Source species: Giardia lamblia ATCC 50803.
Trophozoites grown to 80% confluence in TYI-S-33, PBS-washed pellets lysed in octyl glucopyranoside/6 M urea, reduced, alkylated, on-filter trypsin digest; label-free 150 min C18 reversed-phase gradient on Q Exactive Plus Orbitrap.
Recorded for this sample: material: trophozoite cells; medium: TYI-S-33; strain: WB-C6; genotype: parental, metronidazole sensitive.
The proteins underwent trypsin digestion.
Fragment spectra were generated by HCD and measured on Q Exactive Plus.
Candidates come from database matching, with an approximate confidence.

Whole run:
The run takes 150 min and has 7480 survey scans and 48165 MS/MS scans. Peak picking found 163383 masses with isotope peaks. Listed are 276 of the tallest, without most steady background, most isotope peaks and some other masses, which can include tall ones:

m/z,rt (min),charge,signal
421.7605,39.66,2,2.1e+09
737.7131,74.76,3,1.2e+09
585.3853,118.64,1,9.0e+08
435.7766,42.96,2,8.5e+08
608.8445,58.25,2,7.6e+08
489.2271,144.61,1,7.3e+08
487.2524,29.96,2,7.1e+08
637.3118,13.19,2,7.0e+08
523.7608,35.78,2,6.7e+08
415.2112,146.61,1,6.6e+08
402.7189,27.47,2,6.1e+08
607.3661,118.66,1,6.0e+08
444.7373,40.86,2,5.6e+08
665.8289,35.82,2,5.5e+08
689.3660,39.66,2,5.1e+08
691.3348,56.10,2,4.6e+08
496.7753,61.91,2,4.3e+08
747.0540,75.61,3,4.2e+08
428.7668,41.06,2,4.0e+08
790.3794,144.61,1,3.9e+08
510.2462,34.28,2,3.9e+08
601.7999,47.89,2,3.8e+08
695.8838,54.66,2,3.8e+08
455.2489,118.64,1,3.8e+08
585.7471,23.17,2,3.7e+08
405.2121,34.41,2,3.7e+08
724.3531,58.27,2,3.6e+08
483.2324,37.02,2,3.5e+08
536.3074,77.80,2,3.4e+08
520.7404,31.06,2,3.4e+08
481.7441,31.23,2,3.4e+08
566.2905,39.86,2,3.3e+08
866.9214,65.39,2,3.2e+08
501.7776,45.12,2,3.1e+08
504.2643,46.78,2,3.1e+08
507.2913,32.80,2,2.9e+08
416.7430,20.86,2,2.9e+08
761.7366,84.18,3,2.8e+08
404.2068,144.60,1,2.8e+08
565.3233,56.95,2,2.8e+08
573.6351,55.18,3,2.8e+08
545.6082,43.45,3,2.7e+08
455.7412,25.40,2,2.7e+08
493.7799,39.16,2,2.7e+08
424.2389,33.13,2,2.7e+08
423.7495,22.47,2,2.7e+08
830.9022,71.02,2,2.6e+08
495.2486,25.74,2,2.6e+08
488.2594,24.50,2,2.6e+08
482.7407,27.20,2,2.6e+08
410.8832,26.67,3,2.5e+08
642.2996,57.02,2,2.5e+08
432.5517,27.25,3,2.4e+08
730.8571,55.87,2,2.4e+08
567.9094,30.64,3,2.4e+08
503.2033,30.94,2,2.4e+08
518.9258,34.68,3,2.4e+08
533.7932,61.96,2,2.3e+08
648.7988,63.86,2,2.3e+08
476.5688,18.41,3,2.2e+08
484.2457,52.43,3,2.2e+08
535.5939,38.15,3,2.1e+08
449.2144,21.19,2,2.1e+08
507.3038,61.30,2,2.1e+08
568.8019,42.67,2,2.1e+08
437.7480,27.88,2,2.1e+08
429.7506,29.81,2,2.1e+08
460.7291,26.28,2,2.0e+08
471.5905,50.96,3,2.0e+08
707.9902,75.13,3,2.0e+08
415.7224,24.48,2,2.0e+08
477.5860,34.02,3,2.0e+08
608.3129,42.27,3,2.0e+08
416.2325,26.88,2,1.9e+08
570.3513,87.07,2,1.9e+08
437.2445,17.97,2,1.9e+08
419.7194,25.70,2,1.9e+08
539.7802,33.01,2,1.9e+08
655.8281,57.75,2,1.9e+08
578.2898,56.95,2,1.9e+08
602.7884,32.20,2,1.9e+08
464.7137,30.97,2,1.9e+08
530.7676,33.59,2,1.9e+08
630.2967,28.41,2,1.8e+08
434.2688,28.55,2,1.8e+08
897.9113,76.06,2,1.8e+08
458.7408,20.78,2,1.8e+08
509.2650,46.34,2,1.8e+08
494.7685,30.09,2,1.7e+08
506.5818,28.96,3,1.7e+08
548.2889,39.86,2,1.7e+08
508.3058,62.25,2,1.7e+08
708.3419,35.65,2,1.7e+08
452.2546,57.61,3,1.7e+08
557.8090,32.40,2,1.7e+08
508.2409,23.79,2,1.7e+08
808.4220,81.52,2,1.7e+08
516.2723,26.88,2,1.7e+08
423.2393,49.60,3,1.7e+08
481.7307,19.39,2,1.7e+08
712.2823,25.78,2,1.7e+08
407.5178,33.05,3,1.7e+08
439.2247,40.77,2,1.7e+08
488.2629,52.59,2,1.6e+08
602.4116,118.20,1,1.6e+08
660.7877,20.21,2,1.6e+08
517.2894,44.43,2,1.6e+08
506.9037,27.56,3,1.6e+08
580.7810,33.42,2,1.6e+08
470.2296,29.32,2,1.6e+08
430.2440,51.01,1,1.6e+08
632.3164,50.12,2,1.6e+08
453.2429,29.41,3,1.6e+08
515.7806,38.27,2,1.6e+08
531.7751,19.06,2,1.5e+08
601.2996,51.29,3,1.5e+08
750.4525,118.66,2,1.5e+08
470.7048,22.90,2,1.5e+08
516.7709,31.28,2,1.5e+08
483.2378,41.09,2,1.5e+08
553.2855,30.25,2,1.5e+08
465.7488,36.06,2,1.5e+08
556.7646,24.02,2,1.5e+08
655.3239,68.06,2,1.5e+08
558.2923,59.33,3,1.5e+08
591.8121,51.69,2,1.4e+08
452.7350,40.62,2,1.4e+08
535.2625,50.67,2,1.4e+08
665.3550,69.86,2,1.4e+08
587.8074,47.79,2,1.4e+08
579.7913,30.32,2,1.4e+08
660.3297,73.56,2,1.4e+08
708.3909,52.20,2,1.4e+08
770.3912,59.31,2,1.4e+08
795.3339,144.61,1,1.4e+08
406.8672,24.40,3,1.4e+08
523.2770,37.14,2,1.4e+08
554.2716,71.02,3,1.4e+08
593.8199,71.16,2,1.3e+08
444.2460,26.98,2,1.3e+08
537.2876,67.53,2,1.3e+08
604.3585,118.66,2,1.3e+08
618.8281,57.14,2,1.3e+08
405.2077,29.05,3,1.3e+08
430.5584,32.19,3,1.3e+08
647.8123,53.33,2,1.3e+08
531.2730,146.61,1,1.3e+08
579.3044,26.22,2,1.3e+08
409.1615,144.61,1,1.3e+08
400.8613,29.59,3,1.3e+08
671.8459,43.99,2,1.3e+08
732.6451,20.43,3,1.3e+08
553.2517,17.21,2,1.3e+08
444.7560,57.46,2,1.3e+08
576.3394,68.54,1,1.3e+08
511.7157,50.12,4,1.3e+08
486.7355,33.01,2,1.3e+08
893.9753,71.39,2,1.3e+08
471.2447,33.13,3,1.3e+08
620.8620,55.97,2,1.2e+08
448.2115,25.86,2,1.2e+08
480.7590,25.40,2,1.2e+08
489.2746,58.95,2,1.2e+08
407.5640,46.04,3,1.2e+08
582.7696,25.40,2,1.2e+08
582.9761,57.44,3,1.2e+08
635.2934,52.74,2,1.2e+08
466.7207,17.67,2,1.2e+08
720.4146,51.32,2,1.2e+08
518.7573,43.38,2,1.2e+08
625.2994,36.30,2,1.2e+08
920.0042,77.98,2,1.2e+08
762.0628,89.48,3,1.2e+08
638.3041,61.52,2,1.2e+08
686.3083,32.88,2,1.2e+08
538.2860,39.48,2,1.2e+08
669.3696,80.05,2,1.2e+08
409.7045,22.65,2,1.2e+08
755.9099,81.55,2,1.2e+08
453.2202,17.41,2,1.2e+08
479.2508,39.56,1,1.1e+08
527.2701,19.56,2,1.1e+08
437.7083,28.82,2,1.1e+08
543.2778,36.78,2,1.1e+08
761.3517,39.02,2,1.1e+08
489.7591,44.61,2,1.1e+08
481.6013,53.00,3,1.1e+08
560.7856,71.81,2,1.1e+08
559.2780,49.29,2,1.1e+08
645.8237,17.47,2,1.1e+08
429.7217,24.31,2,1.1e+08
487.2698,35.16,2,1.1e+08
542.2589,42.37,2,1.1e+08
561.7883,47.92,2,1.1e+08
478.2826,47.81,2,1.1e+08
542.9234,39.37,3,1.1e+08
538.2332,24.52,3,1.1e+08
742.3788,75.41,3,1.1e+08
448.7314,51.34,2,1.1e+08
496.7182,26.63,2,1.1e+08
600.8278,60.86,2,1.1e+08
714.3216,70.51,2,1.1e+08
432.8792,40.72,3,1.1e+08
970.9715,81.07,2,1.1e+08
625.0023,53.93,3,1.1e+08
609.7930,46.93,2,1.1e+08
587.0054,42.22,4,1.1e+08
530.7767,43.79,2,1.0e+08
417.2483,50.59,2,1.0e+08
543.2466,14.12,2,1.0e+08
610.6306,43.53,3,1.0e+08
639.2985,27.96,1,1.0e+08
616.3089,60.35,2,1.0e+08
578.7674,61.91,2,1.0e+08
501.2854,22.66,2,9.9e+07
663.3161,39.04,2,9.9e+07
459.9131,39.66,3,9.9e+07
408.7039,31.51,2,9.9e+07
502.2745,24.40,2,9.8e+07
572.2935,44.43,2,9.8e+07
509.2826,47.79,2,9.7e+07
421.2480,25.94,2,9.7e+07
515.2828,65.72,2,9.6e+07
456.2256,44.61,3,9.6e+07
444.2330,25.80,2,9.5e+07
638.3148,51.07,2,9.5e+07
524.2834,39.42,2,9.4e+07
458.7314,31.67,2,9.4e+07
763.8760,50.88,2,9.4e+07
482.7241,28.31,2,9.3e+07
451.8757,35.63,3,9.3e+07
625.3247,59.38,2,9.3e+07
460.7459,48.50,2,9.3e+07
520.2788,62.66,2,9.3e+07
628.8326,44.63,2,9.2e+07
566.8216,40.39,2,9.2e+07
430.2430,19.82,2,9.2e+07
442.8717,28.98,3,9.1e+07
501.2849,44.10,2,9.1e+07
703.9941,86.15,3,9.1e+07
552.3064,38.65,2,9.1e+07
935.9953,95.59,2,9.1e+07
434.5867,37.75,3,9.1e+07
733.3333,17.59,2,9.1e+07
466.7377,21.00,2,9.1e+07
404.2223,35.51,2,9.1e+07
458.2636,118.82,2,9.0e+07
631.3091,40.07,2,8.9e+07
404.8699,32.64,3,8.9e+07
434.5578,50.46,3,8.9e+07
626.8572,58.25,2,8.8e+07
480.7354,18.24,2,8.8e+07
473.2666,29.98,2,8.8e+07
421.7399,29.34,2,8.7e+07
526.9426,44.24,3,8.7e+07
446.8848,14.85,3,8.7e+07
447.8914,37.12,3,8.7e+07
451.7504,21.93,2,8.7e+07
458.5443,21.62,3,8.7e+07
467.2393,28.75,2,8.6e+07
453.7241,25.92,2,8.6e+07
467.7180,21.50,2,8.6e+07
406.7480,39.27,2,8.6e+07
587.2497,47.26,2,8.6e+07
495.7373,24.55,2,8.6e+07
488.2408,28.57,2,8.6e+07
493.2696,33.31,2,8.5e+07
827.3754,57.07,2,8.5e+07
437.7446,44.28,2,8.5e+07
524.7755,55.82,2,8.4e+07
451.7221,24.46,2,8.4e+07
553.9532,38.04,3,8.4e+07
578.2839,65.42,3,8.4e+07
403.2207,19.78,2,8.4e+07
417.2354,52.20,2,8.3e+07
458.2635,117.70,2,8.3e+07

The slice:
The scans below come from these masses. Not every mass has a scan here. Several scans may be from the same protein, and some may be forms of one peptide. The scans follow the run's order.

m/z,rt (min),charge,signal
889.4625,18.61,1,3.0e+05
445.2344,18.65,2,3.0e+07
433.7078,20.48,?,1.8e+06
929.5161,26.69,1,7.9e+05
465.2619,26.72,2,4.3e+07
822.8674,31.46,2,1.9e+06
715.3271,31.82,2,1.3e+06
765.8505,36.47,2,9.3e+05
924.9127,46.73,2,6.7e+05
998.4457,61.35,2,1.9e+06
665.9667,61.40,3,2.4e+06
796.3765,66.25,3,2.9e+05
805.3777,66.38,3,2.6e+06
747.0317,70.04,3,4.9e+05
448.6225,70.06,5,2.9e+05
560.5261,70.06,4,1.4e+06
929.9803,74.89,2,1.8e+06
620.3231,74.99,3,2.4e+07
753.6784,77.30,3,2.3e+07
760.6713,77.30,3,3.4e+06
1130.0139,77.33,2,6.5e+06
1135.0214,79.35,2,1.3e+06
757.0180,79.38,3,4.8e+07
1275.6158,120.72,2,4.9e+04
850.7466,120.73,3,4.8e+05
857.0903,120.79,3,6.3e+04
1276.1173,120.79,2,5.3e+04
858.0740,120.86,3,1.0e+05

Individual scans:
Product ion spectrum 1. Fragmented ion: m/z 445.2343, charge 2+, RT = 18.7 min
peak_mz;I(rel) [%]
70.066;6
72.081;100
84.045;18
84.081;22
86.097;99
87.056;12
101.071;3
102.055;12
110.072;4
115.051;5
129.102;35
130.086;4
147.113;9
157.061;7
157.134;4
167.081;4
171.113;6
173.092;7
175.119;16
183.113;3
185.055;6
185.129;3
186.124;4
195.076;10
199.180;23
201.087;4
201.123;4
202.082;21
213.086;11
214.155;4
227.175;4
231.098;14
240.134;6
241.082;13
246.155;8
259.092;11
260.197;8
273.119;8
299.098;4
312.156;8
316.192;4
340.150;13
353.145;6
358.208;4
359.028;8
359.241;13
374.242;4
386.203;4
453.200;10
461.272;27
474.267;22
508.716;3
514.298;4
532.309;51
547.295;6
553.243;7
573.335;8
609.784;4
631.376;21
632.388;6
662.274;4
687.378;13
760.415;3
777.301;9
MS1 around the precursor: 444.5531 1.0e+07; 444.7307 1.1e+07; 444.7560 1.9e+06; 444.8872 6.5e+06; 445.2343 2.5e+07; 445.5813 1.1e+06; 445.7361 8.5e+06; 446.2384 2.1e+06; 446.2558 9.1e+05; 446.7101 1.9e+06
Candidate sequences:
1. EEVASNLK, probability 99%
Protein: Pyruvate, phosphate dikinase (P51776)
Peak identities:
72.081	Imm-V
84.045	Imm-E-18
84.081	Imm-K-17
86.097	Imm-L/I
87.056	Imm-N
102.055	a1
129.102	y1-18
130.086	y1-17
147.113	y1
171.113	int(VA)
202.082	int(SN)
231.098	a2
241.082	b2-18
259.092	b2
260.197	y2
273.119	int(ASN)
316.192	y6(2+)
340.150	b3-18
374.242	y3
386.203	int(ASNL)
461.272	y4
514.298	y5-18
532.309	y5
631.376	y6
760.415	y7

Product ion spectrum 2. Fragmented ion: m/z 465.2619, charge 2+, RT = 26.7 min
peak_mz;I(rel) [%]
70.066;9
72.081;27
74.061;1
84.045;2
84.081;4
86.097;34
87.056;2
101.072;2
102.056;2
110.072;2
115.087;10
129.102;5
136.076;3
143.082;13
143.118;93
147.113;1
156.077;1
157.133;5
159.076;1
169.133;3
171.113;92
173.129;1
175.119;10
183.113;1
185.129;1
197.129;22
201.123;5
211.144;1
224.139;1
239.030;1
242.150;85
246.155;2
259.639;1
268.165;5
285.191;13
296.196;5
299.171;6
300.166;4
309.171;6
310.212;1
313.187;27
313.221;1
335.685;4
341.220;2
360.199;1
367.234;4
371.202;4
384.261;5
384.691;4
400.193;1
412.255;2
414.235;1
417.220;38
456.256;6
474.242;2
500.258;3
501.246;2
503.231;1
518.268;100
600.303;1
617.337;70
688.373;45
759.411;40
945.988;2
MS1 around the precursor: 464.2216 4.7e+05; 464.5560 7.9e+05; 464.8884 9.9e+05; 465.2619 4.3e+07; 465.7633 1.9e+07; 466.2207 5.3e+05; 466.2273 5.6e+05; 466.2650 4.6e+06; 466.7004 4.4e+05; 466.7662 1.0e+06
Candidate sequences:
1. GLAAVTGNAR, probability 99%
Protein: Pyruvate, phosphate dikinase (P51776)
Peak identities:
72.081	Imm-V
74.061	Imm-T
86.097	Imm-L/I
87.056	Imm-N
115.087	int(AA-28)
143.082	int(AA)
143.118	a2
157.133	int(LA-28)
159.076	int(TG)
171.113	b2
173.129	int(VT-28)
175.119	y1
183.113	int(VT-18)
185.129	int(LA)
201.123	int(VT)
224.139	b3-18
242.150	b3
246.155	y2
259.639	y5(2+)
285.191	a4
300.166	y6-18(2+)
309.171	y6(2+)
313.187	b4
335.685	y7-18(2+)
360.199	y3
371.202	y8-18(2+)
384.261	a5
400.193	y4-17
412.255	b5
417.220	y4
456.256	prec-18(2+)
500.258	y5-18
501.246	y5-17
518.268	y5
617.337	y6
688.373	y7
759.411	y8

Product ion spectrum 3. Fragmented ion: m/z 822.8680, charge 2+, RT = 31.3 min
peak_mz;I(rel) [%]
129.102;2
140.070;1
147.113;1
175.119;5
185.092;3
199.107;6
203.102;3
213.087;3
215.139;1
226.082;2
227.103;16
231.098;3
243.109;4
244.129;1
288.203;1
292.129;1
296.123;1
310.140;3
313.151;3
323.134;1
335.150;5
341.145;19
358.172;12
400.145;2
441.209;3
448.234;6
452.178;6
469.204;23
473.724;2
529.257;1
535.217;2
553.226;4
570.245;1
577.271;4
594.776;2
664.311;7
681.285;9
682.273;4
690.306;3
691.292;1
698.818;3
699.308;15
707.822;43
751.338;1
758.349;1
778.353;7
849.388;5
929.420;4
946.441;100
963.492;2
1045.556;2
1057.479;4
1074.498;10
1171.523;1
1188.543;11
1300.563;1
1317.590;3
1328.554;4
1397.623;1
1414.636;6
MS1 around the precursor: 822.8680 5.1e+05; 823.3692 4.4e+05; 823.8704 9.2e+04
Candidate sequences:
1. ETPENQPANSELC[+57.0215]R, probability 99%
Protein: Pyruvate, phosphate dikinase (P51776)
Peak identities:
175.119	y1
199.107	int(TP)
203.102	a2
213.087	b2-18
227.103	int(PE)
231.098	b2
243.109	int(NQ)
310.140	b3-18
323.134	int(PEN-18)
335.150	y2
341.145	int(PEN)
448.234	y3
469.204	int(PENQ)
473.724	y8(2+)
553.226	b5-18
577.271	y4
594.776	y10(2+)
664.311	y5
681.285	b6-18
682.273	b6-17
698.818	y12-18(2+)
707.822	y12(2+)
758.349	y13(2+)
778.353	y6
849.388	y7
929.420	y8-17
946.441	y8
1057.479	y9-17
1074.498	y9
1171.523	y10-17
1188.543	y10
1300.563	y11-17
1317.590	y11
1397.623	y12-17
1414.636	y12

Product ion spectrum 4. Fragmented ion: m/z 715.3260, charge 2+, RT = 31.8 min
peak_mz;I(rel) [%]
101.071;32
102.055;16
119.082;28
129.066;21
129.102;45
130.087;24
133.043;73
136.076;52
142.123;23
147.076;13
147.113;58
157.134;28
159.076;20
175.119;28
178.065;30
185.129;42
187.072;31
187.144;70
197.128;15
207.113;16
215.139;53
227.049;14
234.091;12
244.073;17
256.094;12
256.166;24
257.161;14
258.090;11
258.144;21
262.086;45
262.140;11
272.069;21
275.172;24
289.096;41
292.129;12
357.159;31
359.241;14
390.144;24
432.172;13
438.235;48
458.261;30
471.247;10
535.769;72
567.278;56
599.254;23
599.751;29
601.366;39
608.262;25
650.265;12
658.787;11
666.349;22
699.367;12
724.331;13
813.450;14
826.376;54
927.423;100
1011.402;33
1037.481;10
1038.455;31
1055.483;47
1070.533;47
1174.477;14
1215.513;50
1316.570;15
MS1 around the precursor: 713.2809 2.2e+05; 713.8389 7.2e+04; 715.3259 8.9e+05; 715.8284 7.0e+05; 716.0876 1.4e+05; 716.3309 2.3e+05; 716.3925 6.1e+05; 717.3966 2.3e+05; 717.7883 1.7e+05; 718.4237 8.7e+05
Candidate sequences:
1. ITC[+57.0215]QTC[+57.0215]VEYQK, probability 99%
Protein: Pyruvate, phosphate dikinase (P51776)
Peak identities:
101.071	Imm-Q
102.055	Imm-E
129.102	y1-18
130.087	y1-17
133.043	Imm-C(cam)
136.076	Imm-Y
147.113	y1
187.144	a2
197.128	b2-18
215.139	b2
234.091	int(TC[+57.0215]-28)
244.073	int(TC[+57.0215]-18)
257.161	y2-18
258.144	y2-17
262.086	int(TC[+57.0215])
275.172	y2
289.096	int(C[+57.0215]Q)
292.129	int(YQ)
357.159	b3-18
390.144	int(TC[+57.0215]Q)
438.235	y3
567.278	y4
599.254	y9-18(2+)
599.751	y9-17(2+)
608.262	y9(2+)
650.265	y10-17(2+)
658.787	y10(2+)
666.349	y5
826.376	y6
927.423	y7
1037.481	y8-18
1038.455	y8-17
1055.483	y8
1215.513	y9
1316.570	y10

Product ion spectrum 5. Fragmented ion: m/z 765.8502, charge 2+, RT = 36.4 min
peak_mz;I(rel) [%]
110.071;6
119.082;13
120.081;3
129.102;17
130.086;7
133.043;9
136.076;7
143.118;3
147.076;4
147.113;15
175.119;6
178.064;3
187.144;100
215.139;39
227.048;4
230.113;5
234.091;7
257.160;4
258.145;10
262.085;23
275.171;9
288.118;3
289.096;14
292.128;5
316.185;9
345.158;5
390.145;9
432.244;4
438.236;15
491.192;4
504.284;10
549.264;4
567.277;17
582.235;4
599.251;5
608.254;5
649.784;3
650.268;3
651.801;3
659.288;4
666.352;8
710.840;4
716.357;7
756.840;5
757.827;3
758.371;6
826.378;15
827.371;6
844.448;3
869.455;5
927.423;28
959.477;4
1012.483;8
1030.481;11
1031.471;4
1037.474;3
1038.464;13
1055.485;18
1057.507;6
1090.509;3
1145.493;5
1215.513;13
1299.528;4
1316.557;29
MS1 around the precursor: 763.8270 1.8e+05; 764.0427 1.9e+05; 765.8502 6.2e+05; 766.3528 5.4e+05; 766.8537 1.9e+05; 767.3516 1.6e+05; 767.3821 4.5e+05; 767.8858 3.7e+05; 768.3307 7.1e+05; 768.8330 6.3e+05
Relative to scan 4, this peptide measures about 101.05 Da heavier. Shared peaks include that scan's y4, y5, y6, y7, y8, y9, y9(2+) and y10. Shifted by that mass: scan 4's b2 to 316.185 (b3 here).
Candidate sequences:
1. TITC[+57.0215]QTC[+57.0215]VEYQK, probability 99%
Protein: Pyruvate, phosphate dikinase (P51776)
Peak identities:
129.102	y1-18
130.086	y1-17
133.043	Imm-C(cam)
136.076	Imm-Y
147.113	y1
187.144	a2
215.139	b2
230.113	int(QT)
234.091	int(TC[+57.0215]-28)
257.160	y2-18
258.145	y2-17
262.085	int(TC[+57.0215])
275.171	y2
289.096	int(C[+57.0215]Q)
292.128	int(YQ)
316.185	b3
390.145	int(TC[+57.0215]Q)
438.236	y3
491.192	int(TC[+57.0215]QT)
549.264	y4-18
567.277	y4
599.251	y9-18(2+)
608.254	y9(2+)
649.784	y10-18(2+)
650.268	y10-17(2+)
666.352	y5
756.840	prec-18(2+)
826.378	y6
927.423	y7
1037.474	y8-18
1038.464	y8-17
1055.485	y8
1215.513	y9
1299.528	y10-17
1316.557	y10

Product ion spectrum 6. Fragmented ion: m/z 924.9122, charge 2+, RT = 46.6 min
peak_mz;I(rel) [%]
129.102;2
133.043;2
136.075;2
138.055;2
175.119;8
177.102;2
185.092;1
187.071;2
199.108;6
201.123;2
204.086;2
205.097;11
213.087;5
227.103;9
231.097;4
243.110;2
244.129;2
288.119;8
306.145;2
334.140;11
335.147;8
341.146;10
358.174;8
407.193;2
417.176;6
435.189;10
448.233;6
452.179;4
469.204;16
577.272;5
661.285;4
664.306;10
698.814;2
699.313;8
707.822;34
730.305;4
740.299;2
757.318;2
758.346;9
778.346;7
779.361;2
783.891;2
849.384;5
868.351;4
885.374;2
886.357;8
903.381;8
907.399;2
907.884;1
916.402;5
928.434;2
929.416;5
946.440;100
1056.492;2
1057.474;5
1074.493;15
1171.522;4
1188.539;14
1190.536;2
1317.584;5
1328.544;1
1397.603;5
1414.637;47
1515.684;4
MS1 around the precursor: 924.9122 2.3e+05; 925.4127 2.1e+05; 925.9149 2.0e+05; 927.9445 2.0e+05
Relative to scan 3, the neutral mass is about 204.09 Da heavier. The peaks in common include that scan's y7, y8, y9, y10, y11, y12, y12(2+) and y13(2+). Moved by the same mass: scan 3's b2 to 435.189 (b4 here).
Candidate sequences:
1. FGETPENQPANSELC[+57.0215]R, probability 99%
Protein: Pyruvate, phosphate dikinase (P51776)
Peak identities:
133.043	Imm-C(cam)
175.119	y1
177.102	a2
187.071	int(GE)
199.108	int(TP)
205.097	b2
213.087	int(ET-18)
227.103	int(PE)
231.097	int(ET)
243.110	int(NQ)
288.119	int(GET)
306.145	a3
334.140	b3
335.147	y2
341.146	int(PEN)
407.193	a4
417.176	b4-18
435.189	b4
448.233	y3
469.204	int(PENQ)
577.272	y4
661.285	b6
664.306	y5
698.814	y12-18(2+)
699.313	y12-17(2+)
707.822	y12(2+)
757.318	b7-18
758.346	y13(2+)
778.346	y6
849.384	y7
885.374	b8-18
886.357	b8-17
903.381	b8
916.402	prec-17(2+)
928.434	y8-18
929.416	y8-17
946.440	y8
1056.492	y9-18
1057.474	y9-17
1074.493	y9
1171.522	y10-17
1188.539	y10
1317.584	y11
1397.603	y12-17
1414.637	y12
1515.684	y13

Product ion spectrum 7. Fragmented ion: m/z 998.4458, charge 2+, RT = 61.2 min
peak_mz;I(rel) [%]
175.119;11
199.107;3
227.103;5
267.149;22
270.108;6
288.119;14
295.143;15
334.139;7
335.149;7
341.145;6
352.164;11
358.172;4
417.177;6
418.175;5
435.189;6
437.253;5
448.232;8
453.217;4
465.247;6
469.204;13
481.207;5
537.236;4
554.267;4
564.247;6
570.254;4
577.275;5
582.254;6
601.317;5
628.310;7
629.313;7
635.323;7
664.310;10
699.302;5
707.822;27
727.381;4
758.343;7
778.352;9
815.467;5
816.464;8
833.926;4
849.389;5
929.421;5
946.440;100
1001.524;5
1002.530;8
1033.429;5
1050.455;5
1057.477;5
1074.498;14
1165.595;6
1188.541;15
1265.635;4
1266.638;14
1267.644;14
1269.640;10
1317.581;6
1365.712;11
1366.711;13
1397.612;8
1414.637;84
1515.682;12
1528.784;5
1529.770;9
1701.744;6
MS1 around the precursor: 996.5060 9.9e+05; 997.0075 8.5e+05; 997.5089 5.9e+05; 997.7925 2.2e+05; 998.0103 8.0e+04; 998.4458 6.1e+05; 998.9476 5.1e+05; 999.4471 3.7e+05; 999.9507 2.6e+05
Relative to scan 6, the neutral mass is about 147.07 Da heavier. Shared peaks include scan 6's y8, y9, y10, y11, y12, y12(2+), y13 and y13(2+). Shifted by that mass: that scan's b2 to 352.164 (b3 here), b3 to 481.207 (b4 here), b4 to 582.254 (b5 here), b8 to 1050.455 (b9 here).
Candidate sequences:
1. FFGETPENQPANSELC[+57.0215]R, probability 99%
Protein: Pyruvate, phosphate dikinase (P51776)
Peak identities:
175.119	y1
199.107	int(TP)
227.103	int(PE)
267.149	a2
270.108	int(GET-18)
288.119	int(GET)
295.143	b2
334.139	int(FGE)
335.149	y2
341.145	int(PEN)
352.164	b3
435.189	int(FGET)
448.232	y3
469.204	int(PENQ)
481.207	b4
564.247	b5-18
577.275	y4
582.254	b5
664.310	y5
699.302	y12-17(2+)
707.822	y12(2+)
758.343	y13(2+)
778.352	y6
849.389	y7
929.421	y8-17
946.440	y8
1033.429	b9-17
1050.455	b9
1057.477	y9-17
1074.498	y9
1188.541	y10
1317.581	y11
1397.612	y12-17
1414.637	y12
1515.682	y13
1701.744	y15

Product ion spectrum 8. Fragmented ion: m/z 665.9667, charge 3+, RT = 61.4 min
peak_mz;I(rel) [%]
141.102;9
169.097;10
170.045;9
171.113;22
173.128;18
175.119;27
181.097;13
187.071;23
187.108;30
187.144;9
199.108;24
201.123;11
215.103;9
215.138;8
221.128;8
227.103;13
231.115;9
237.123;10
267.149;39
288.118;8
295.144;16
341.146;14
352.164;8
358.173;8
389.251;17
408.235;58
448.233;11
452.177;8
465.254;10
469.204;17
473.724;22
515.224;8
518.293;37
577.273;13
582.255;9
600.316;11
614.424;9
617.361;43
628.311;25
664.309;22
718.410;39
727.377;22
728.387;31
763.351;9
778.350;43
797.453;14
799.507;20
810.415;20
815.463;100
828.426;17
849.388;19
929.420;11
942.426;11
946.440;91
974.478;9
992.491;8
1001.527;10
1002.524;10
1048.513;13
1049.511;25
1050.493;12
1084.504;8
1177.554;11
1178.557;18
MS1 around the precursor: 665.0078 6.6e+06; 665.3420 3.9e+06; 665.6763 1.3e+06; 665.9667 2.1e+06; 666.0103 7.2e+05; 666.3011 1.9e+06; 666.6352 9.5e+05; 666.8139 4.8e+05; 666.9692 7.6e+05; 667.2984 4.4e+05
The same neutral mass as scan 7, in a different charge state and at about the same time. The peaks in common include that scan's b5, y1, y3, y4, y5, y6, y7 and y8.
Candidate sequences:
1. FFGETPENQPANSELC[+57.0215]R, probability 99%
Protein: Pyruvate, phosphate dikinase (P51776)
Peak identities:
175.119	y1
267.149	a2
288.118	int(GET)
295.144	b2
341.146	int(PEN)
352.164	b3
448.233	y3
469.204	int(PENQ)
473.724	y8(2+)
577.273	y4
582.255	b5
664.309	y5
778.350	y6
849.388	y7
929.420	y8-17
946.440	y8

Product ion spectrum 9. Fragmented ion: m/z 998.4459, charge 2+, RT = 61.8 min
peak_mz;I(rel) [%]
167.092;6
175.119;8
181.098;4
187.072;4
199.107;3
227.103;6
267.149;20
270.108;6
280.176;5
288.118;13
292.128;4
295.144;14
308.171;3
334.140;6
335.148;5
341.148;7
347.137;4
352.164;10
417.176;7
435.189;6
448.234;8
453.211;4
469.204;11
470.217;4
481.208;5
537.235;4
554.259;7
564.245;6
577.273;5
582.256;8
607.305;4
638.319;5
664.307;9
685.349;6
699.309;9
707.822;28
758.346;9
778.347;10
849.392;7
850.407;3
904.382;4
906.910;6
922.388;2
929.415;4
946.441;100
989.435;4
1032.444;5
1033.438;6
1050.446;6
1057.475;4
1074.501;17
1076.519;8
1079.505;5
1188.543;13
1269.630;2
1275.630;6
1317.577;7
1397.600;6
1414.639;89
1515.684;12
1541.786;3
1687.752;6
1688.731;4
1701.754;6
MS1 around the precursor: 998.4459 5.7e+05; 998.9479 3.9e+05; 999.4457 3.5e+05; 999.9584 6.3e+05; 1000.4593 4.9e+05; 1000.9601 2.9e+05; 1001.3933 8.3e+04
Same precursor as scan 7. Shared peaks include that scan's y9, y10, y11, y12, y12(2+), y13, y13(2+) and y15.
Candidate sequences:
1. FFGETPENQPANSELC[+57.0215]R, probability 99%
Protein: Pyruvate, phosphate dikinase (P51776)
Peak identities:
175.119	y1
181.098	int(TP-18)
187.072	int(GE)
199.107	int(TP)
227.103	int(PE)
267.149	a2
270.108	int(GET-18)
288.118	int(GET)
295.144	b2
334.140	int(FGE)
335.148	y2
341.148	int(PEN)
352.164	b3
435.189	int(FGET)
448.234	y3
453.211	a4
469.204	int(PENQ)
481.208	b4
554.259	a5
564.245	b5-18
577.273	y4
582.256	b5
664.307	y5
699.309	y12-17(2+)
707.822	y12(2+)
758.346	y13(2+)
778.347	y6
849.392	y7
904.382	b8-18
922.388	b8
929.415	y8-17
946.441	y8
989.435	prec-18(2+)
1032.444	b9-18
1033.438	b9-17
1050.446	b9
1057.475	y9-17
1074.501	y9
1188.543	y10
1317.577	y11
1397.600	y12-17
1414.639	y12
1515.684	y13
1701.754	y15

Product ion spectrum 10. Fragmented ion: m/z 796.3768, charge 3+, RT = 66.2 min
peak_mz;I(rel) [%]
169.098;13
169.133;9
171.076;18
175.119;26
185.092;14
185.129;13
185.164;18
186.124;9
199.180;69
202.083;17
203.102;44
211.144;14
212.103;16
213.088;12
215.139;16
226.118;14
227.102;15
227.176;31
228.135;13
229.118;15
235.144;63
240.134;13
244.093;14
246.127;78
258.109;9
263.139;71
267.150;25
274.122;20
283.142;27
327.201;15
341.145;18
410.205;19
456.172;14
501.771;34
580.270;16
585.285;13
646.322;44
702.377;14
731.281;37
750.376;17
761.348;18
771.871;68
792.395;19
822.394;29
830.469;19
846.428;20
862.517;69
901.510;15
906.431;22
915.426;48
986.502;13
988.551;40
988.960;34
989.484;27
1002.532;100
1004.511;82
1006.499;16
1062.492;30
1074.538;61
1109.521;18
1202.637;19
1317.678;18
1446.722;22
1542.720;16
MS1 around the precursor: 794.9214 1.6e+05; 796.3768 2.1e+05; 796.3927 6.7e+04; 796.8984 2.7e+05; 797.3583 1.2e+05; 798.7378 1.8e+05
Candidate sequences:
1. VYFFGETPENQPANSELC[+57.0215]RK at M+1, probability 90%
Protein: Pyruvate, phosphate dikinase (P51776)
Peak identities:
235.144	a2
263.139	b2
283.142	int(PAN)
341.145	int(PEN)
410.205	b3
771.871	y13(2+)
792.395	y6
822.394	y14(2+)
915.426	y16(2+)
988.960	y17(2+)
1062.492	y18(2+)
1074.538	y9
1542.720	y13

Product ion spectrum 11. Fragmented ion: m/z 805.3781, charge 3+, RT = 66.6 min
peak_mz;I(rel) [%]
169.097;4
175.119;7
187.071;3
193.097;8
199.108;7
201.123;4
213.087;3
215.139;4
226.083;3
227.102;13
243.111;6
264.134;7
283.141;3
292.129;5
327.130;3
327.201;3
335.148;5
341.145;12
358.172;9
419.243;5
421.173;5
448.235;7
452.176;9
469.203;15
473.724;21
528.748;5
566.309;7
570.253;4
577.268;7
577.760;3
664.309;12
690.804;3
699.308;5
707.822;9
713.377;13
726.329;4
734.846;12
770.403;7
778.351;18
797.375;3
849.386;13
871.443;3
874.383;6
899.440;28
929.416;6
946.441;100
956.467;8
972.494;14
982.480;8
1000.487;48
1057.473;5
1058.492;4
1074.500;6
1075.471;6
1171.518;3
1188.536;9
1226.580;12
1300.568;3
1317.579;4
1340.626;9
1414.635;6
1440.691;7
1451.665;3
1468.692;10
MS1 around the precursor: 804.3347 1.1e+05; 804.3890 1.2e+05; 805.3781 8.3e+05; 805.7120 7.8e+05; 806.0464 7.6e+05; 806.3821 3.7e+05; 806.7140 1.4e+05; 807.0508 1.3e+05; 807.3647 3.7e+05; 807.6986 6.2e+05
Compared with scan 8, this peptide measures about 418.23 Da heavier. Recurring here: scan 8's y1, y3, y5, y6, y7, y8 and y8(2+). Moved by the same mass: scan 8's b2 to 713.377 (b5 here), b3 to 770.403 (b6 here), b5 to 1000.487 (b8 here).
Candidate sequences:
1. RVYFFGETPENQPANSELC[+57.0215]R, probability 99%
Protein: Pyruvate, phosphate dikinase (P51776)
Peak identities:
169.097	int(PA)
175.119	y1
187.071	int(GE)
199.108	int(TP)
227.102	int(PE)
283.141	int(PAN)
335.148	y2
341.145	int(PEN)
419.243	b3
448.235	y3
469.203	int(PENQ)
473.724	y8(2+)
528.748	y9-18(2+)
566.309	b4
664.309	y5
699.308	y12-17(2+)
707.822	y12(2+)
713.377	b5
726.329	b12-17(2+)
734.846	b12(2+)
770.403	b6
778.351	y6
849.386	y7
871.443	a7
899.440	b7
929.416	y8-17
946.441	y8
972.494	a8
982.480	b8-18
1000.487	b8
1057.473	y9-17
1074.500	y9
1171.518	y10-17
1188.536	y10
1226.580	b10
1300.568	y11-17
1317.579	y11
1340.626	b11
1414.635	y12
1440.691	a12
1451.665	b12-17
1468.692	b12

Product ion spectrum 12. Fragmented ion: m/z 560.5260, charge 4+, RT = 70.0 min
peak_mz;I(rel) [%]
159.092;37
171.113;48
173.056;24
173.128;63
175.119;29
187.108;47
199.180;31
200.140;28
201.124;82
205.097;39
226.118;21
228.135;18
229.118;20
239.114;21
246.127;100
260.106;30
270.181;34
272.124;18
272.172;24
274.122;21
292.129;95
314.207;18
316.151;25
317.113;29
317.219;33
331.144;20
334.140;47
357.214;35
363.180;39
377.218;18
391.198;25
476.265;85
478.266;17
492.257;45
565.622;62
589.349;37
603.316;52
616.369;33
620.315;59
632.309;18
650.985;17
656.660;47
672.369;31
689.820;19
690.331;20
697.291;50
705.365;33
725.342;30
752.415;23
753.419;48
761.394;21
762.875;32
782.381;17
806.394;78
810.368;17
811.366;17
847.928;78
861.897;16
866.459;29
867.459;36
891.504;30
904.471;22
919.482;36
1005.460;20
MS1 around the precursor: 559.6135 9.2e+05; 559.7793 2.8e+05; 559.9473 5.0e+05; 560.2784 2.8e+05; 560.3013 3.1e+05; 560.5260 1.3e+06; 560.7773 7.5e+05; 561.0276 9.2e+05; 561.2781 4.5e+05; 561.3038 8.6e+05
Candidate sequences:
1. GDVC[+57.0215]LGIDHDKFEHALDAVK, probability 90%
Protein: Pyruvate, phosphate dikinase (P51776)
Peak identities:
173.056	b2
272.124	b3
317.219	y3
331.144	int(C[+57.0215]LG)
377.218	y7(2+)
391.198	int(DKF)
565.622	y15(3+)
603.316	y16(3+)
616.369	y6
656.660	y17(3+)
705.365	y12(2+)
753.419	y7
762.875	y13(2+)
847.928	y15(2+)
904.471	y16(2+)

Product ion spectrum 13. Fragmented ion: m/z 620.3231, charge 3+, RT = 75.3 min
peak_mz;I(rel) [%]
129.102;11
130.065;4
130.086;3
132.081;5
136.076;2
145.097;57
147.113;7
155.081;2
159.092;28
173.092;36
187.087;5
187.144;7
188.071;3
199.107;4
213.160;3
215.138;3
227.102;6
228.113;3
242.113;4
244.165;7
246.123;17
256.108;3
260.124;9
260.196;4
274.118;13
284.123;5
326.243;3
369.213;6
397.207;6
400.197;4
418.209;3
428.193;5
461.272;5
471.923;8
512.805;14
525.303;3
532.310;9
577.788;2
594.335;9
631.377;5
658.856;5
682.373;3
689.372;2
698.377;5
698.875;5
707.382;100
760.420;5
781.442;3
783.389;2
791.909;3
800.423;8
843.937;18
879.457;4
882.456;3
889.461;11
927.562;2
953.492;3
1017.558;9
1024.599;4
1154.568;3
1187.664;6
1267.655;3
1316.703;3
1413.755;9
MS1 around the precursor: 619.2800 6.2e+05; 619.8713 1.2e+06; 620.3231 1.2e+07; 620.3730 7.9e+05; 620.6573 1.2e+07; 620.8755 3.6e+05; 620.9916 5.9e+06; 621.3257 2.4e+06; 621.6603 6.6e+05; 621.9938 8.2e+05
Against scan 1, the neutral mass is about 969.49 Da heavier. Shared peaks include scan 1's y1, y2, y4, y5, y6 and y7.
Candidate sequences:
1. TASWPEGLKEEVASNLK, probability 99%
Protein: a variant or close relative of Pyruvate, phosphate dikinase (P51776)
Peak identities:
129.102	y1-18
130.086	y1-17
145.097	a2
147.113	y1
155.081	b2-18
159.092	Imm-W
173.092	b2
199.107	int(PE-28)
227.102	int(PE)
242.113	b3-18
246.123	int(SW-28)
256.108	int(SW-18)
260.124	b3
260.196	y2
274.118	int(SW)
284.123	int(PEG)
397.207	int(PEGL)
428.193	b4-18
461.272	y4
525.303	int(PEGLK)
532.310	y5
594.335	y11(2+)
631.377	y6
658.856	y12(2+)
698.377	y13-18(2+)
698.875	y13-17(2+)
707.382	y13(2+)
760.420	y7
791.909	y14-17(2+)
800.423	y14(2+)
843.937	y15(2+)
879.457	y16(2+)
889.461	y8
1017.558	y9
1187.664	y11
1316.703	y12
1413.755	y13

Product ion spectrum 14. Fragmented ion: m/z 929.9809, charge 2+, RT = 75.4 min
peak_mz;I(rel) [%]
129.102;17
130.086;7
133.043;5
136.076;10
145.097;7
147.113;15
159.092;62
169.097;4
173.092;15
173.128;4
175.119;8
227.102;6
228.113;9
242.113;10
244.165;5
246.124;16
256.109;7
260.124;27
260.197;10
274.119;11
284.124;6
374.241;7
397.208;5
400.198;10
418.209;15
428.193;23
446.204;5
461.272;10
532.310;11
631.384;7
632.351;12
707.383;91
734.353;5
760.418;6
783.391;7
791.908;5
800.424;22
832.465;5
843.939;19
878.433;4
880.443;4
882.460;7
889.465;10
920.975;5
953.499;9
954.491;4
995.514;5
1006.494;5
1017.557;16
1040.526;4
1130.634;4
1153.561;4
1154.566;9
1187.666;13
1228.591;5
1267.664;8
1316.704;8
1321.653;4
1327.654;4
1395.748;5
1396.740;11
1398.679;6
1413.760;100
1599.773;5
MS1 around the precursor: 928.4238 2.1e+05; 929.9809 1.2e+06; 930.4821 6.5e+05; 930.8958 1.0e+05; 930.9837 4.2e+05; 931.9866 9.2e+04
Same neutral mass as scan 13, in a different charge state and at about the same time. Recurring here: scan 13's y8, y9, y11, y12, y13, y13(2+), y14(2+) and y15(2+).
Candidate sequences:
1. TASWPEGLKEEVASNLK, probability 99%
Protein: a variant or close relative of Pyruvate, phosphate dikinase (P51776)
Peak identities:
129.102	y1-18
130.086	y1-17
145.097	a2
147.113	y1
159.092	Imm-W
173.092	b2
227.102	int(PE)
242.113	b3-18
246.124	int(SW-28)
256.109	int(SW-18)
260.124	b3
260.197	y2
274.119	int(SW)
284.124	int(PEG)
374.241	y3
397.208	int(PEGL)
418.209	a4
428.193	b4-18
446.204	b4
461.272	y4
532.310	y5
631.384	y6
707.383	y13(2+)
734.353	b14-18(2+)
760.418	y7
791.908	y14-17(2+)
800.424	y14(2+)
843.939	y15(2+)
889.465	y8
920.975	prec-18(2+)
1017.557	y9
1130.634	y10
1187.666	y11
1228.591	b11
1316.704	y12
1327.654	b12
1395.748	y13-18
1396.740	y13-17
1398.679	b13
1413.760	y13
1599.773	b15

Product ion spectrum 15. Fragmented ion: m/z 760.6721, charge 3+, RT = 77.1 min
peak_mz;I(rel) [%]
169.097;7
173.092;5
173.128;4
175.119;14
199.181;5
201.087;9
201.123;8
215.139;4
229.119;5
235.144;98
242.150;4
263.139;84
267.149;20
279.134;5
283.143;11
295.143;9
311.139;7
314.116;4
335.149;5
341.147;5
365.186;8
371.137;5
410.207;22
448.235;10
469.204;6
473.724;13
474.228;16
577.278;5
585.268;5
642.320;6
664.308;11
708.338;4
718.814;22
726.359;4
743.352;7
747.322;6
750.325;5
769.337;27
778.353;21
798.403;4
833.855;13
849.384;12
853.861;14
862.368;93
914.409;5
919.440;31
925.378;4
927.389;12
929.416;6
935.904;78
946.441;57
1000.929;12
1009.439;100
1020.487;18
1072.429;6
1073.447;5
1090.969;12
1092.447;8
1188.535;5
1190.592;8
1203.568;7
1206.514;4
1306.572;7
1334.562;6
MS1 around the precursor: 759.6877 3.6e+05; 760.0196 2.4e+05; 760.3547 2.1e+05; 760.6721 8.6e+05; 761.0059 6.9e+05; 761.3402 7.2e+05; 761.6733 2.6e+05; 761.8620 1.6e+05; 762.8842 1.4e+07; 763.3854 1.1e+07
Against scan 11, this peptide measures about 134.12 Da lighter. Shared peaks include scan 11's y2, y3, y5, y6, y7, y8, y8(2+) and y10. Shifted by that mass: that scan's b11 to 1206.514 (b10 here), b12 to 1334.562 (b11 here).
Candidate sequences:
1. VYFFGETPENQPANSELC[+57.0215]R with a sodium ion in place of a proton (+21.982 Da); the site is not settled, probability 90%
Protein: Pyruvate, phosphate dikinase (P51776)
Peak identities:
169.097	int(PA)
175.119	y1
235.144	a2
263.139	b2
267.149	int(FF-28)
283.143	int(YF-28)
295.143	int(FF)
311.139	int(YF)
335.149	y2
410.207	b3
448.235	y3
473.724	y8(2+)
577.278	y4
664.308	y5
718.814	y12(2+)
769.337	y13(2+)
778.353	y6
833.855	y14(2+)
849.384	y7
853.861	y15-17(2+)
862.368	y15(2+)
927.389	y16-17(2+)
929.416	y8-17
935.904	y16(2+)
946.441	y8
1000.929	y17-17(2+)
1009.439	y17(2+)
1090.969	y18(2+)
1188.535	y10
1206.514	b10
1306.572	a11
1334.562	b11

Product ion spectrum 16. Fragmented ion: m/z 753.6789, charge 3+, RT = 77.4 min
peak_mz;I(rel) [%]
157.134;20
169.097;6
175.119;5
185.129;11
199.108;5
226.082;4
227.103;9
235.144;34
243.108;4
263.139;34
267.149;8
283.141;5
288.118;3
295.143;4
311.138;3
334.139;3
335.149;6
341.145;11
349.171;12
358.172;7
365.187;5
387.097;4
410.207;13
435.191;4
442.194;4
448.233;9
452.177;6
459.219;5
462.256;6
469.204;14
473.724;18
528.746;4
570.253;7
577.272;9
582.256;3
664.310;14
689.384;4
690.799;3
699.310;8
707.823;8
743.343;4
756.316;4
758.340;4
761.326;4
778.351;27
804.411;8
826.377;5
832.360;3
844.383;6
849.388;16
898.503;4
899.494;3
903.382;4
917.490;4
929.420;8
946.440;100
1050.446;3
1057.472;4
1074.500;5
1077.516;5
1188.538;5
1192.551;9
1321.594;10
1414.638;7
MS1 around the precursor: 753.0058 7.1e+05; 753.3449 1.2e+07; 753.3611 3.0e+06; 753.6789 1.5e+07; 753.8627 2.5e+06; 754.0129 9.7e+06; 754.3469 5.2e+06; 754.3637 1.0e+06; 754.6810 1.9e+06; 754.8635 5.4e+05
Candidate sequences:
1. VYFFGETPENQPANSELC[+57.0215]R at M+1, probability 99%
Protein: Pyruvate, phosphate dikinase (P51776)
Peak identities:
169.097	int(PA)
175.119	y1
199.108	int(TP)
227.103	int(PE)
235.144	a2
243.108	int(NQ)
263.139	b2
267.149	int(FF-28)
283.141	int(PAN)
288.118	int(GET)
295.143	int(FF)
311.138	int(YF)
334.139	int(FGE)
335.149	y2
341.145	int(PEN)
410.207	b3
435.191	int(FGET)
442.194	int(TPEN)
448.233	y3
469.204	int(PENQ)
473.724	y8(2+)
528.746	y9-18(2+)
577.272	y4
664.310	y5
699.310	y12-17(2+)
707.823	y12(2+)
743.343	b6
758.340	y13(2+)
761.326	y6-17
778.351	y6
826.377	b7-18
832.360	y7-17
844.383	b7
849.388	y7
929.420	y8-17
946.440	y8
1057.472	y9-17
1074.500	y9
1188.538	y10
1414.638	y12

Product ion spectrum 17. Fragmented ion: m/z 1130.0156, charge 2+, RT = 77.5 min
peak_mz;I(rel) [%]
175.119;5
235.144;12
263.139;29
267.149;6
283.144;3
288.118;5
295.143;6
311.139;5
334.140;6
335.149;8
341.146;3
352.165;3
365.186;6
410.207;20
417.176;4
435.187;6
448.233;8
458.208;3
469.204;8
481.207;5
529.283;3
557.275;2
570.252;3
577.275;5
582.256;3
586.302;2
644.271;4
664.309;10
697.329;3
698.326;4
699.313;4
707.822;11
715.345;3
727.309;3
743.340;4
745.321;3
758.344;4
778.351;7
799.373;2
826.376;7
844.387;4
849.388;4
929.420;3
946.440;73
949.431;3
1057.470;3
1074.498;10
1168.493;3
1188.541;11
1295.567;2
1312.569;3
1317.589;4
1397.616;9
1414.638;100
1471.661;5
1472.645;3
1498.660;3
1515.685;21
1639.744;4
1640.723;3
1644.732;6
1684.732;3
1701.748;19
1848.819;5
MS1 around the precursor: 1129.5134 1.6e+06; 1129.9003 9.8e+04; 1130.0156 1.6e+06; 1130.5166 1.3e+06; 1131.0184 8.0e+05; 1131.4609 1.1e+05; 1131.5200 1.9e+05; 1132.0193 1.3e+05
Candidate sequences:
1. VYFFGETPENQPANSELC[+57.0215]R at M+1, probability 99%
Protein: Pyruvate, phosphate dikinase (P51776)
Peak identities:
175.119	y1
235.144	a2
263.139	b2
267.149	int(FF-28)
283.144	int(YF-28)
288.118	int(GET)
295.143	int(FF)
311.139	int(YF)
334.140	int(FGE)
335.149	y2
341.146	int(PEN)
352.165	int(FFG)
410.207	b3
435.187	int(FGET)
448.233	y3
458.208	int(YFF)
469.204	int(PENQ)
481.207	int(FFGE)
529.283	a4
557.275	b4
577.275	y4
664.309	y5
699.313	y12-17(2+)
707.822	y12(2+)
715.345	a6
743.340	b6
758.344	y13(2+)
778.351	y6
826.376	b7-18
844.387	b7
849.388	y7
929.420	y8-17
946.440	y8
1057.470	y9-17
1074.498	y9
1188.541	y10
1295.567	b11-17
1317.589	y11
1397.616	y12-17
1414.638	y12
1498.660	y13-17
1515.685	y13
1644.732	y14
1684.732	y15-17
1701.748	y15
1848.819	y16

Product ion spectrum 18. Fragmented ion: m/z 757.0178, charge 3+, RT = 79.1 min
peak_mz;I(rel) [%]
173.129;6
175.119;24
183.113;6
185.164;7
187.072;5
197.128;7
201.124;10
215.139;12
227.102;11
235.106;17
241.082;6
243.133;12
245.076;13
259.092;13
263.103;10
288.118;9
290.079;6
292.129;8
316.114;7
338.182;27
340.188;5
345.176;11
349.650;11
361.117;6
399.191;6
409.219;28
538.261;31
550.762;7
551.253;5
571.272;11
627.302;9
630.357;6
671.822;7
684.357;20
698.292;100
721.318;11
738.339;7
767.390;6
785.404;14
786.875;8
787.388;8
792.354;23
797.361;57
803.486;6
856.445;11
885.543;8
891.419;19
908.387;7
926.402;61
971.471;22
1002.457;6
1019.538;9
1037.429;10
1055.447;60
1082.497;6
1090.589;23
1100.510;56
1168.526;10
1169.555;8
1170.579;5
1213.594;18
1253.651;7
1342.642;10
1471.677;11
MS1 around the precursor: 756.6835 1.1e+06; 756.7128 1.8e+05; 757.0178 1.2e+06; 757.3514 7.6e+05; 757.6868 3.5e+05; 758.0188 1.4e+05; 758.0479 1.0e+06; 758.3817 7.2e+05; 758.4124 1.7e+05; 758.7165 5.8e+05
Candidate sequences:
1. KTDPELTADELEEVC[+57.0215]EAYR at M+1, probability 99%
Protein: Pyruvate, phosphate dikinase (P51776)
Peak identities:
175.119	y1
187.072	int(AD)
197.128	int(LT-18)
215.139	int(LT)
227.102	int(PE)
235.106	int(AY)
241.082	int(EE-18)
243.133	int(EL)
245.076	int(DE)
259.092	int(EE)
288.118	int(TAD)
290.079	int(C[+57.0215]E)
316.114	int(ADE)
338.182	y2
340.188	int(PEL)
345.176	b3
349.650	y5(2+)
361.117	int(C[+57.0215]EA)
409.219	y3
538.261	y4
550.762	b10(2+)
571.272	b5
627.302	int(PELTAD)
671.822	b12(2+)
684.357	b6
698.292	y5
767.390	b7-18
785.404	b7
797.361	y6
856.445	b8
908.387	y7-18
926.402	y7
971.471	b9
1037.429	y8-18
1055.447	y8
1082.497	b10-18
1100.510	b10
1168.526	y9
1213.594	b11
1342.642	b12
1471.677	b13

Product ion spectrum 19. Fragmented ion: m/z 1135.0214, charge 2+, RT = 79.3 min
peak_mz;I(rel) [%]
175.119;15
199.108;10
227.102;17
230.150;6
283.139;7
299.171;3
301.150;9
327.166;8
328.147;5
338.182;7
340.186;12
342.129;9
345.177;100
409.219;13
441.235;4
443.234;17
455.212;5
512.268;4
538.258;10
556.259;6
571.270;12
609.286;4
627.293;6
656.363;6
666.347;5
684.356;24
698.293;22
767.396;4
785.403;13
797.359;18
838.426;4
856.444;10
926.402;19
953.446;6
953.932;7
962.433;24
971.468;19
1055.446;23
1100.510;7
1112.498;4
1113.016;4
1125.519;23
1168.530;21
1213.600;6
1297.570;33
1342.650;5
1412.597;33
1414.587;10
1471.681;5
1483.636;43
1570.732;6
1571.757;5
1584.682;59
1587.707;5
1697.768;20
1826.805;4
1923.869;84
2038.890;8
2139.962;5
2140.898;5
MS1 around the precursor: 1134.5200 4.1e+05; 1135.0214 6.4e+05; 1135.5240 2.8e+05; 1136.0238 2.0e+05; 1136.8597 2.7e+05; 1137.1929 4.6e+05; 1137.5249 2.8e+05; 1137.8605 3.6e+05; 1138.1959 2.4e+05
Candidate sequences:
1. KTDPELTADELEEVC[+57.0215]EAYR at M+1, probability 99%
Protein: Pyruvate, phosphate dikinase (P51776)
Peak identities:
175.119	y1
199.108	int(PE-28)
227.102	int(PE)
230.150	b2
327.166	b3-18
328.147	b3-17
338.182	y2
340.186	int(PEL)
342.129	int(DPE)
345.177	b3
409.219	y3
441.235	int(PELT)
455.212	int(DPEL)
512.268	int(PELTA)
538.258	y4
571.270	b5
656.363	a6
666.347	b6-18
684.356	b6
698.293	y5
767.396	b7-18
785.403	b7
797.359	y6
838.426	b8-18
856.444	b8
926.402	y7
962.433	y16(2+)
971.468	b9
1055.446	y8
1100.510	b10
1125.519	prec-18(2+)
1168.530	y9
1213.600	b11
1297.570	y10
1412.597	y11
1471.681	b13
1483.636	y12
1584.682	y13
1697.768	y14
1826.805	y15
1923.869	y16
2038.890	y17

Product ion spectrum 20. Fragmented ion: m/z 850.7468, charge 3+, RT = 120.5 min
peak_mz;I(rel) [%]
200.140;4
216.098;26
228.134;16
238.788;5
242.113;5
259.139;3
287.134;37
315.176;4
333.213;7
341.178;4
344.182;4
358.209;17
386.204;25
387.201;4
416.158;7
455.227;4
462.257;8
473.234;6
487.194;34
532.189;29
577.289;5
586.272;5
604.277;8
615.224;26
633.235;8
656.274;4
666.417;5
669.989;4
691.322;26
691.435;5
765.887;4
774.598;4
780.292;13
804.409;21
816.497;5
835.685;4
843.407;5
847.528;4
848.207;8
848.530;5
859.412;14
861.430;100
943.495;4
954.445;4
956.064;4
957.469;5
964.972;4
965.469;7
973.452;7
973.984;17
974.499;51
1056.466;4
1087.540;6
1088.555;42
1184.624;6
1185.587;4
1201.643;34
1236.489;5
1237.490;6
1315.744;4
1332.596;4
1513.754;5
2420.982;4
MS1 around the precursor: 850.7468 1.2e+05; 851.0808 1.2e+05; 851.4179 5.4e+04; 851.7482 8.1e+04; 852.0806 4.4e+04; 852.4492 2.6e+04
Candidate sequences:
1. SGAAVSMPGMMDTILNLGLNDESVK, probability 99%
Protein: Pyruvate, phosphate dikinase (P51776)
Peak identities:
200.140	int(LN-28)
216.098	b3
228.134	int(LN)
259.139	a4
287.134	b4
333.213	y3
358.209	a5
386.204	b5
455.227	b6-18
462.257	y4
473.234	b6
532.189	int(PGMMD)
577.289	y5
586.272	b7-18
604.277	b7
633.235	int(PGMMDT)
691.322	y6
804.409	y7
843.407	y8-18
861.430	y8
964.972	y18-18(2+)
965.469	y18-17(2+)
973.984	y18(2+)
974.499	y9
1088.555	y10
1184.624	y11-17
1201.643	y11
1236.489	b13
1237.490	b13 M+1
1513.754	y14-17

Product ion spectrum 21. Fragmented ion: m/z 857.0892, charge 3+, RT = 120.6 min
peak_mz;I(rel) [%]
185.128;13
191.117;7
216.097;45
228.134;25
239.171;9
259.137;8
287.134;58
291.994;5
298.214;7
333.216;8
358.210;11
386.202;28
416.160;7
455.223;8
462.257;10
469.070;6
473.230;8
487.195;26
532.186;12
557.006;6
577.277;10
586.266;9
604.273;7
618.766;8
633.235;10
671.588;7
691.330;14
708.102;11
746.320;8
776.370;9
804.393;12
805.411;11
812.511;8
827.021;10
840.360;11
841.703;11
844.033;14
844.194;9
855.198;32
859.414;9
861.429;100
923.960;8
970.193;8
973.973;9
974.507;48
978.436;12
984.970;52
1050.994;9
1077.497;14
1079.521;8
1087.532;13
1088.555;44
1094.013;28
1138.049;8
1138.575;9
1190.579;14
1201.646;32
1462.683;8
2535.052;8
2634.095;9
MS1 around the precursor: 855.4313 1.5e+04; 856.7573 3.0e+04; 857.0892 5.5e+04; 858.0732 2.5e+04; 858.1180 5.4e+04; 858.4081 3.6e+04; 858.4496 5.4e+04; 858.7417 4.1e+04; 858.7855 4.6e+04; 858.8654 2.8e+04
Candidate sequences:
1. SGAAVSMPGMM[+15.9949]DTILNLGLNDESVK at M+3, probability 45%
2. SGAAVSMPGM[+15.9949]MDTILNLGLNDESVK at M+3, probability 40%
The peaks do not settle the modification site.
Protein: Pyruvate, phosphate dikinase (P51776)
Peak identities (top candidate):
216.097	b3
228.134	int(LN)
259.137	a4
287.134	b4
333.216	y3
358.210	a5
386.202	b5
455.223	b6-18
462.257	y4
473.230	b6
577.277	y5
586.266	b7-18
604.273	b7
691.330	y6
861.429	y8
974.507	y9
1088.555	y10
1201.646	y11

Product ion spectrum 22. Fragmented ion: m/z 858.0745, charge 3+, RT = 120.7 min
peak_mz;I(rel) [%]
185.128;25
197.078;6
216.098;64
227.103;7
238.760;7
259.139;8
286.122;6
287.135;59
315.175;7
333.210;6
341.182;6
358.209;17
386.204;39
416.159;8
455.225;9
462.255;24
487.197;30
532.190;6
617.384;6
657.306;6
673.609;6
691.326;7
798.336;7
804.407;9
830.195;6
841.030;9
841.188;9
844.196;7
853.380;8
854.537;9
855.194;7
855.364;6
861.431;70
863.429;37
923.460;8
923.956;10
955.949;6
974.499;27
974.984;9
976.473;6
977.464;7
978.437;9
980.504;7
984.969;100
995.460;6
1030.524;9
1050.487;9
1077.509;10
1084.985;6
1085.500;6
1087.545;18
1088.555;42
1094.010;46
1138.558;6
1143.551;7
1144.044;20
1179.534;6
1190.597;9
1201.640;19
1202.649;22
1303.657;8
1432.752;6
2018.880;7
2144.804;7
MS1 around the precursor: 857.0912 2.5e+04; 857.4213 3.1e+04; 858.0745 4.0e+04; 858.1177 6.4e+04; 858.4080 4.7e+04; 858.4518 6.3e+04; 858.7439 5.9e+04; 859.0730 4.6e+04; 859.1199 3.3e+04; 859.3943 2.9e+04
Compared with scan 20, the neutral mass is about 21.98 Da heavier. Recurring here: scan 20's y3, y4, y6, y7, y8, y9, y10 and y11. Shifted by that mass, divided by the ion's charge: scan 20's y18(2+) to 984.969.
Candidate sequences:
1. SGAAVSMPGMMDTILNLGLNDESVK and a sodium ion in place of a proton (+21.982 Da), position not fixed by the fragments, probability 90%
Protein: Pyruvate, phosphate dikinase (P51776)
Peak identities:
216.098	b3
259.139	a4
286.122	int(MPG)
287.135	b4
333.210	y3
358.209	a5
386.204	b5
455.225	b6-18
462.255	y4
691.326	y6
804.407	y7
861.431	y8
974.499	y9
976.473	y18-17(2+)
984.969	y18(2+)
1050.487	y19(2+)
1084.985	y20-18(2+)
1085.500	y20-17(2+)
1088.555	y10
1094.010	y20(2+)
1143.551	y21(2+)
1201.640	y11
1202.649	y11 M+1

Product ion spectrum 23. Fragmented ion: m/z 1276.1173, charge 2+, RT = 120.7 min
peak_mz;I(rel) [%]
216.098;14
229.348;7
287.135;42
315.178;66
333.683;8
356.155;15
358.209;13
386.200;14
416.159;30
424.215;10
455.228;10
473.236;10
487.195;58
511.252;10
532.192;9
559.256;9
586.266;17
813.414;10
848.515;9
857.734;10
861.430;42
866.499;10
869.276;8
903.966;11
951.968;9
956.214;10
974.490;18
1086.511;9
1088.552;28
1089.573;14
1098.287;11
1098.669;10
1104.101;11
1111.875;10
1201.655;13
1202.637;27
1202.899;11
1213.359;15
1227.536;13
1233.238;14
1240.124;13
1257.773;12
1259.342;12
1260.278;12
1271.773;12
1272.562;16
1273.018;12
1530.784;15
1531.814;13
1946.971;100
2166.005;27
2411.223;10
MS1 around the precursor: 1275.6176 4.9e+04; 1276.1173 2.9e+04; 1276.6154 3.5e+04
Candidate sequences:
1. SGAAVSMPGMMDTILNLGLNDESVK at M+1, probability 90%
Protein: Pyruvate, phosphate dikinase (P51776)
Peak identities:
216.098	b3
287.135	b4
358.209	a5
386.200	b5
455.228	b6-18
473.236	b6
532.192	int(PGMMD)
586.266	b7-18
861.430	y8
1088.552	y10
1201.655	y11
1530.784	y14
1946.971	y18

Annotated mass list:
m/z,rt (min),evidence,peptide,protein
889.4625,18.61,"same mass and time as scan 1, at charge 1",EEVASNLK,"Pyruvate, phosphate dikinase (P51776)"
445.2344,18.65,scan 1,EEVASNLK,"Pyruvate, phosphate dikinase (P51776)"
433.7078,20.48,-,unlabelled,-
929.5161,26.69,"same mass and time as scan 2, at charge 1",GLAAVTGNAR,"Pyruvate, phosphate dikinase (P51776)"
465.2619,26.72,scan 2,GLAAVTGNAR,"Pyruvate, phosphate dikinase (P51776)"
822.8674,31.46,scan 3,ETPENQPANSELC[+57.0215]R,"Pyruvate, phosphate dikinase (P51776)"
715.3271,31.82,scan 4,ITC[+57.0215]QTC[+57.0215]VEYQK,"Pyruvate, phosphate dikinase (P51776)"
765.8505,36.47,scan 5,TITC[+57.0215]QTC[+57.0215]VEYQK,"Pyruvate, phosphate dikinase (P51776)"
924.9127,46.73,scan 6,FGETPENQPANSELC[+57.0215]R,"Pyruvate, phosphate dikinase (P51776)"
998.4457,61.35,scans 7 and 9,FFGETPENQPANSELC[+57.0215]R,"Pyruvate, phosphate dikinase (P51776)"
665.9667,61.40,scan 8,FFGETPENQPANSELC[+57.0215]R,"Pyruvate, phosphate dikinase (P51776)"
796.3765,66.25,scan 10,VYFFGETPENQPANSELC[+57.0215]RK at M+1,"Pyruvate, phosphate dikinase (P51776)"
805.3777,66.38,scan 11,RVYFFGETPENQPANSELC[+57.0215]R,"Pyruvate, phosphate dikinase (P51776)"
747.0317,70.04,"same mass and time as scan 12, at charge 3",GDVC[+57.0215]LGIDHDKFEHALDAVK,"Pyruvate, phosphate dikinase (P51776)"
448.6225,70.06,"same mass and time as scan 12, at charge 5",GDVC[+57.0215]LGIDHDKFEHALDAVK,"Pyruvate, phosphate dikinase (P51776)"
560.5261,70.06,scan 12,GDVC[+57.0215]LGIDHDKFEHALDAVK,"Pyruvate, phosphate dikinase (P51776)"
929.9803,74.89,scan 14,TASWPEGLKEEVASNLK,"a variant or close relative of Pyruvate, phosphate dikinase (P51776)"
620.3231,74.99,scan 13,TASWPEGLKEEVASNLK,"a variant or close relative of Pyruvate, phosphate dikinase (P51776)"
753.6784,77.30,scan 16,VYFFGETPENQPANSELC[+57.0215]R at M+1,"Pyruvate, phosphate dikinase (P51776)"
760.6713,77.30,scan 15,VYFFGETPENQPANSELC[+57.0215]R with a sodium ion in place of a proton (+21.982 Da); the site is not settled,"Pyruvate, phosphate dikinase (P51776)"
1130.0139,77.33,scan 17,VYFFGETPENQPANSELC[+57.0215]R at M+1,"Pyruvate, phosphate dikinase (P51776)"
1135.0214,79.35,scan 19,KTDPELTADELEEVC[+57.0215]EAYR at M+1,"Pyruvate, phosphate dikinase (P51776)"
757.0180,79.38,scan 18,KTDPELTADELEEVC[+57.0215]EAYR at M+1,"Pyruvate, phosphate dikinase (P51776)"
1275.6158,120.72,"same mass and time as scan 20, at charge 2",SGAAVSMPGMMDTILNLGLNDESVK,"Pyruvate, phosphate dikinase (P51776)"
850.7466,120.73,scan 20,SGAAVSMPGMMDTILNLGLNDESVK,"Pyruvate, phosphate dikinase (P51776)"
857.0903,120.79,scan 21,SGAAVSMPGMM[+15.9949]DTILNLGLNDESVK at M+3 (site uncertain),"Pyruvate, phosphate dikinase (P51776)"
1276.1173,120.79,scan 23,SGAAVSMPGMMDTILNLGLNDESVK at M+1,"Pyruvate, phosphate dikinase (P51776)"
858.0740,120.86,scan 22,SGAAVSMPGMMDTILNLGLNDESVK with a sodium ion in place of a proton (+21.982 Da) (unlocalised),"Pyruvate, phosphate dikinase (P51776)"

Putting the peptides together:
- Scans 1, 2, 3, 4, 5, 6, 7, 8, 9, 10, 11, 12, 13, 14, 15, 16, 17, 18, 19, 20, 21, 22 and 23: 14 peptides of Pyruvate, phosphate dikinase (P51776) or of its close relatives.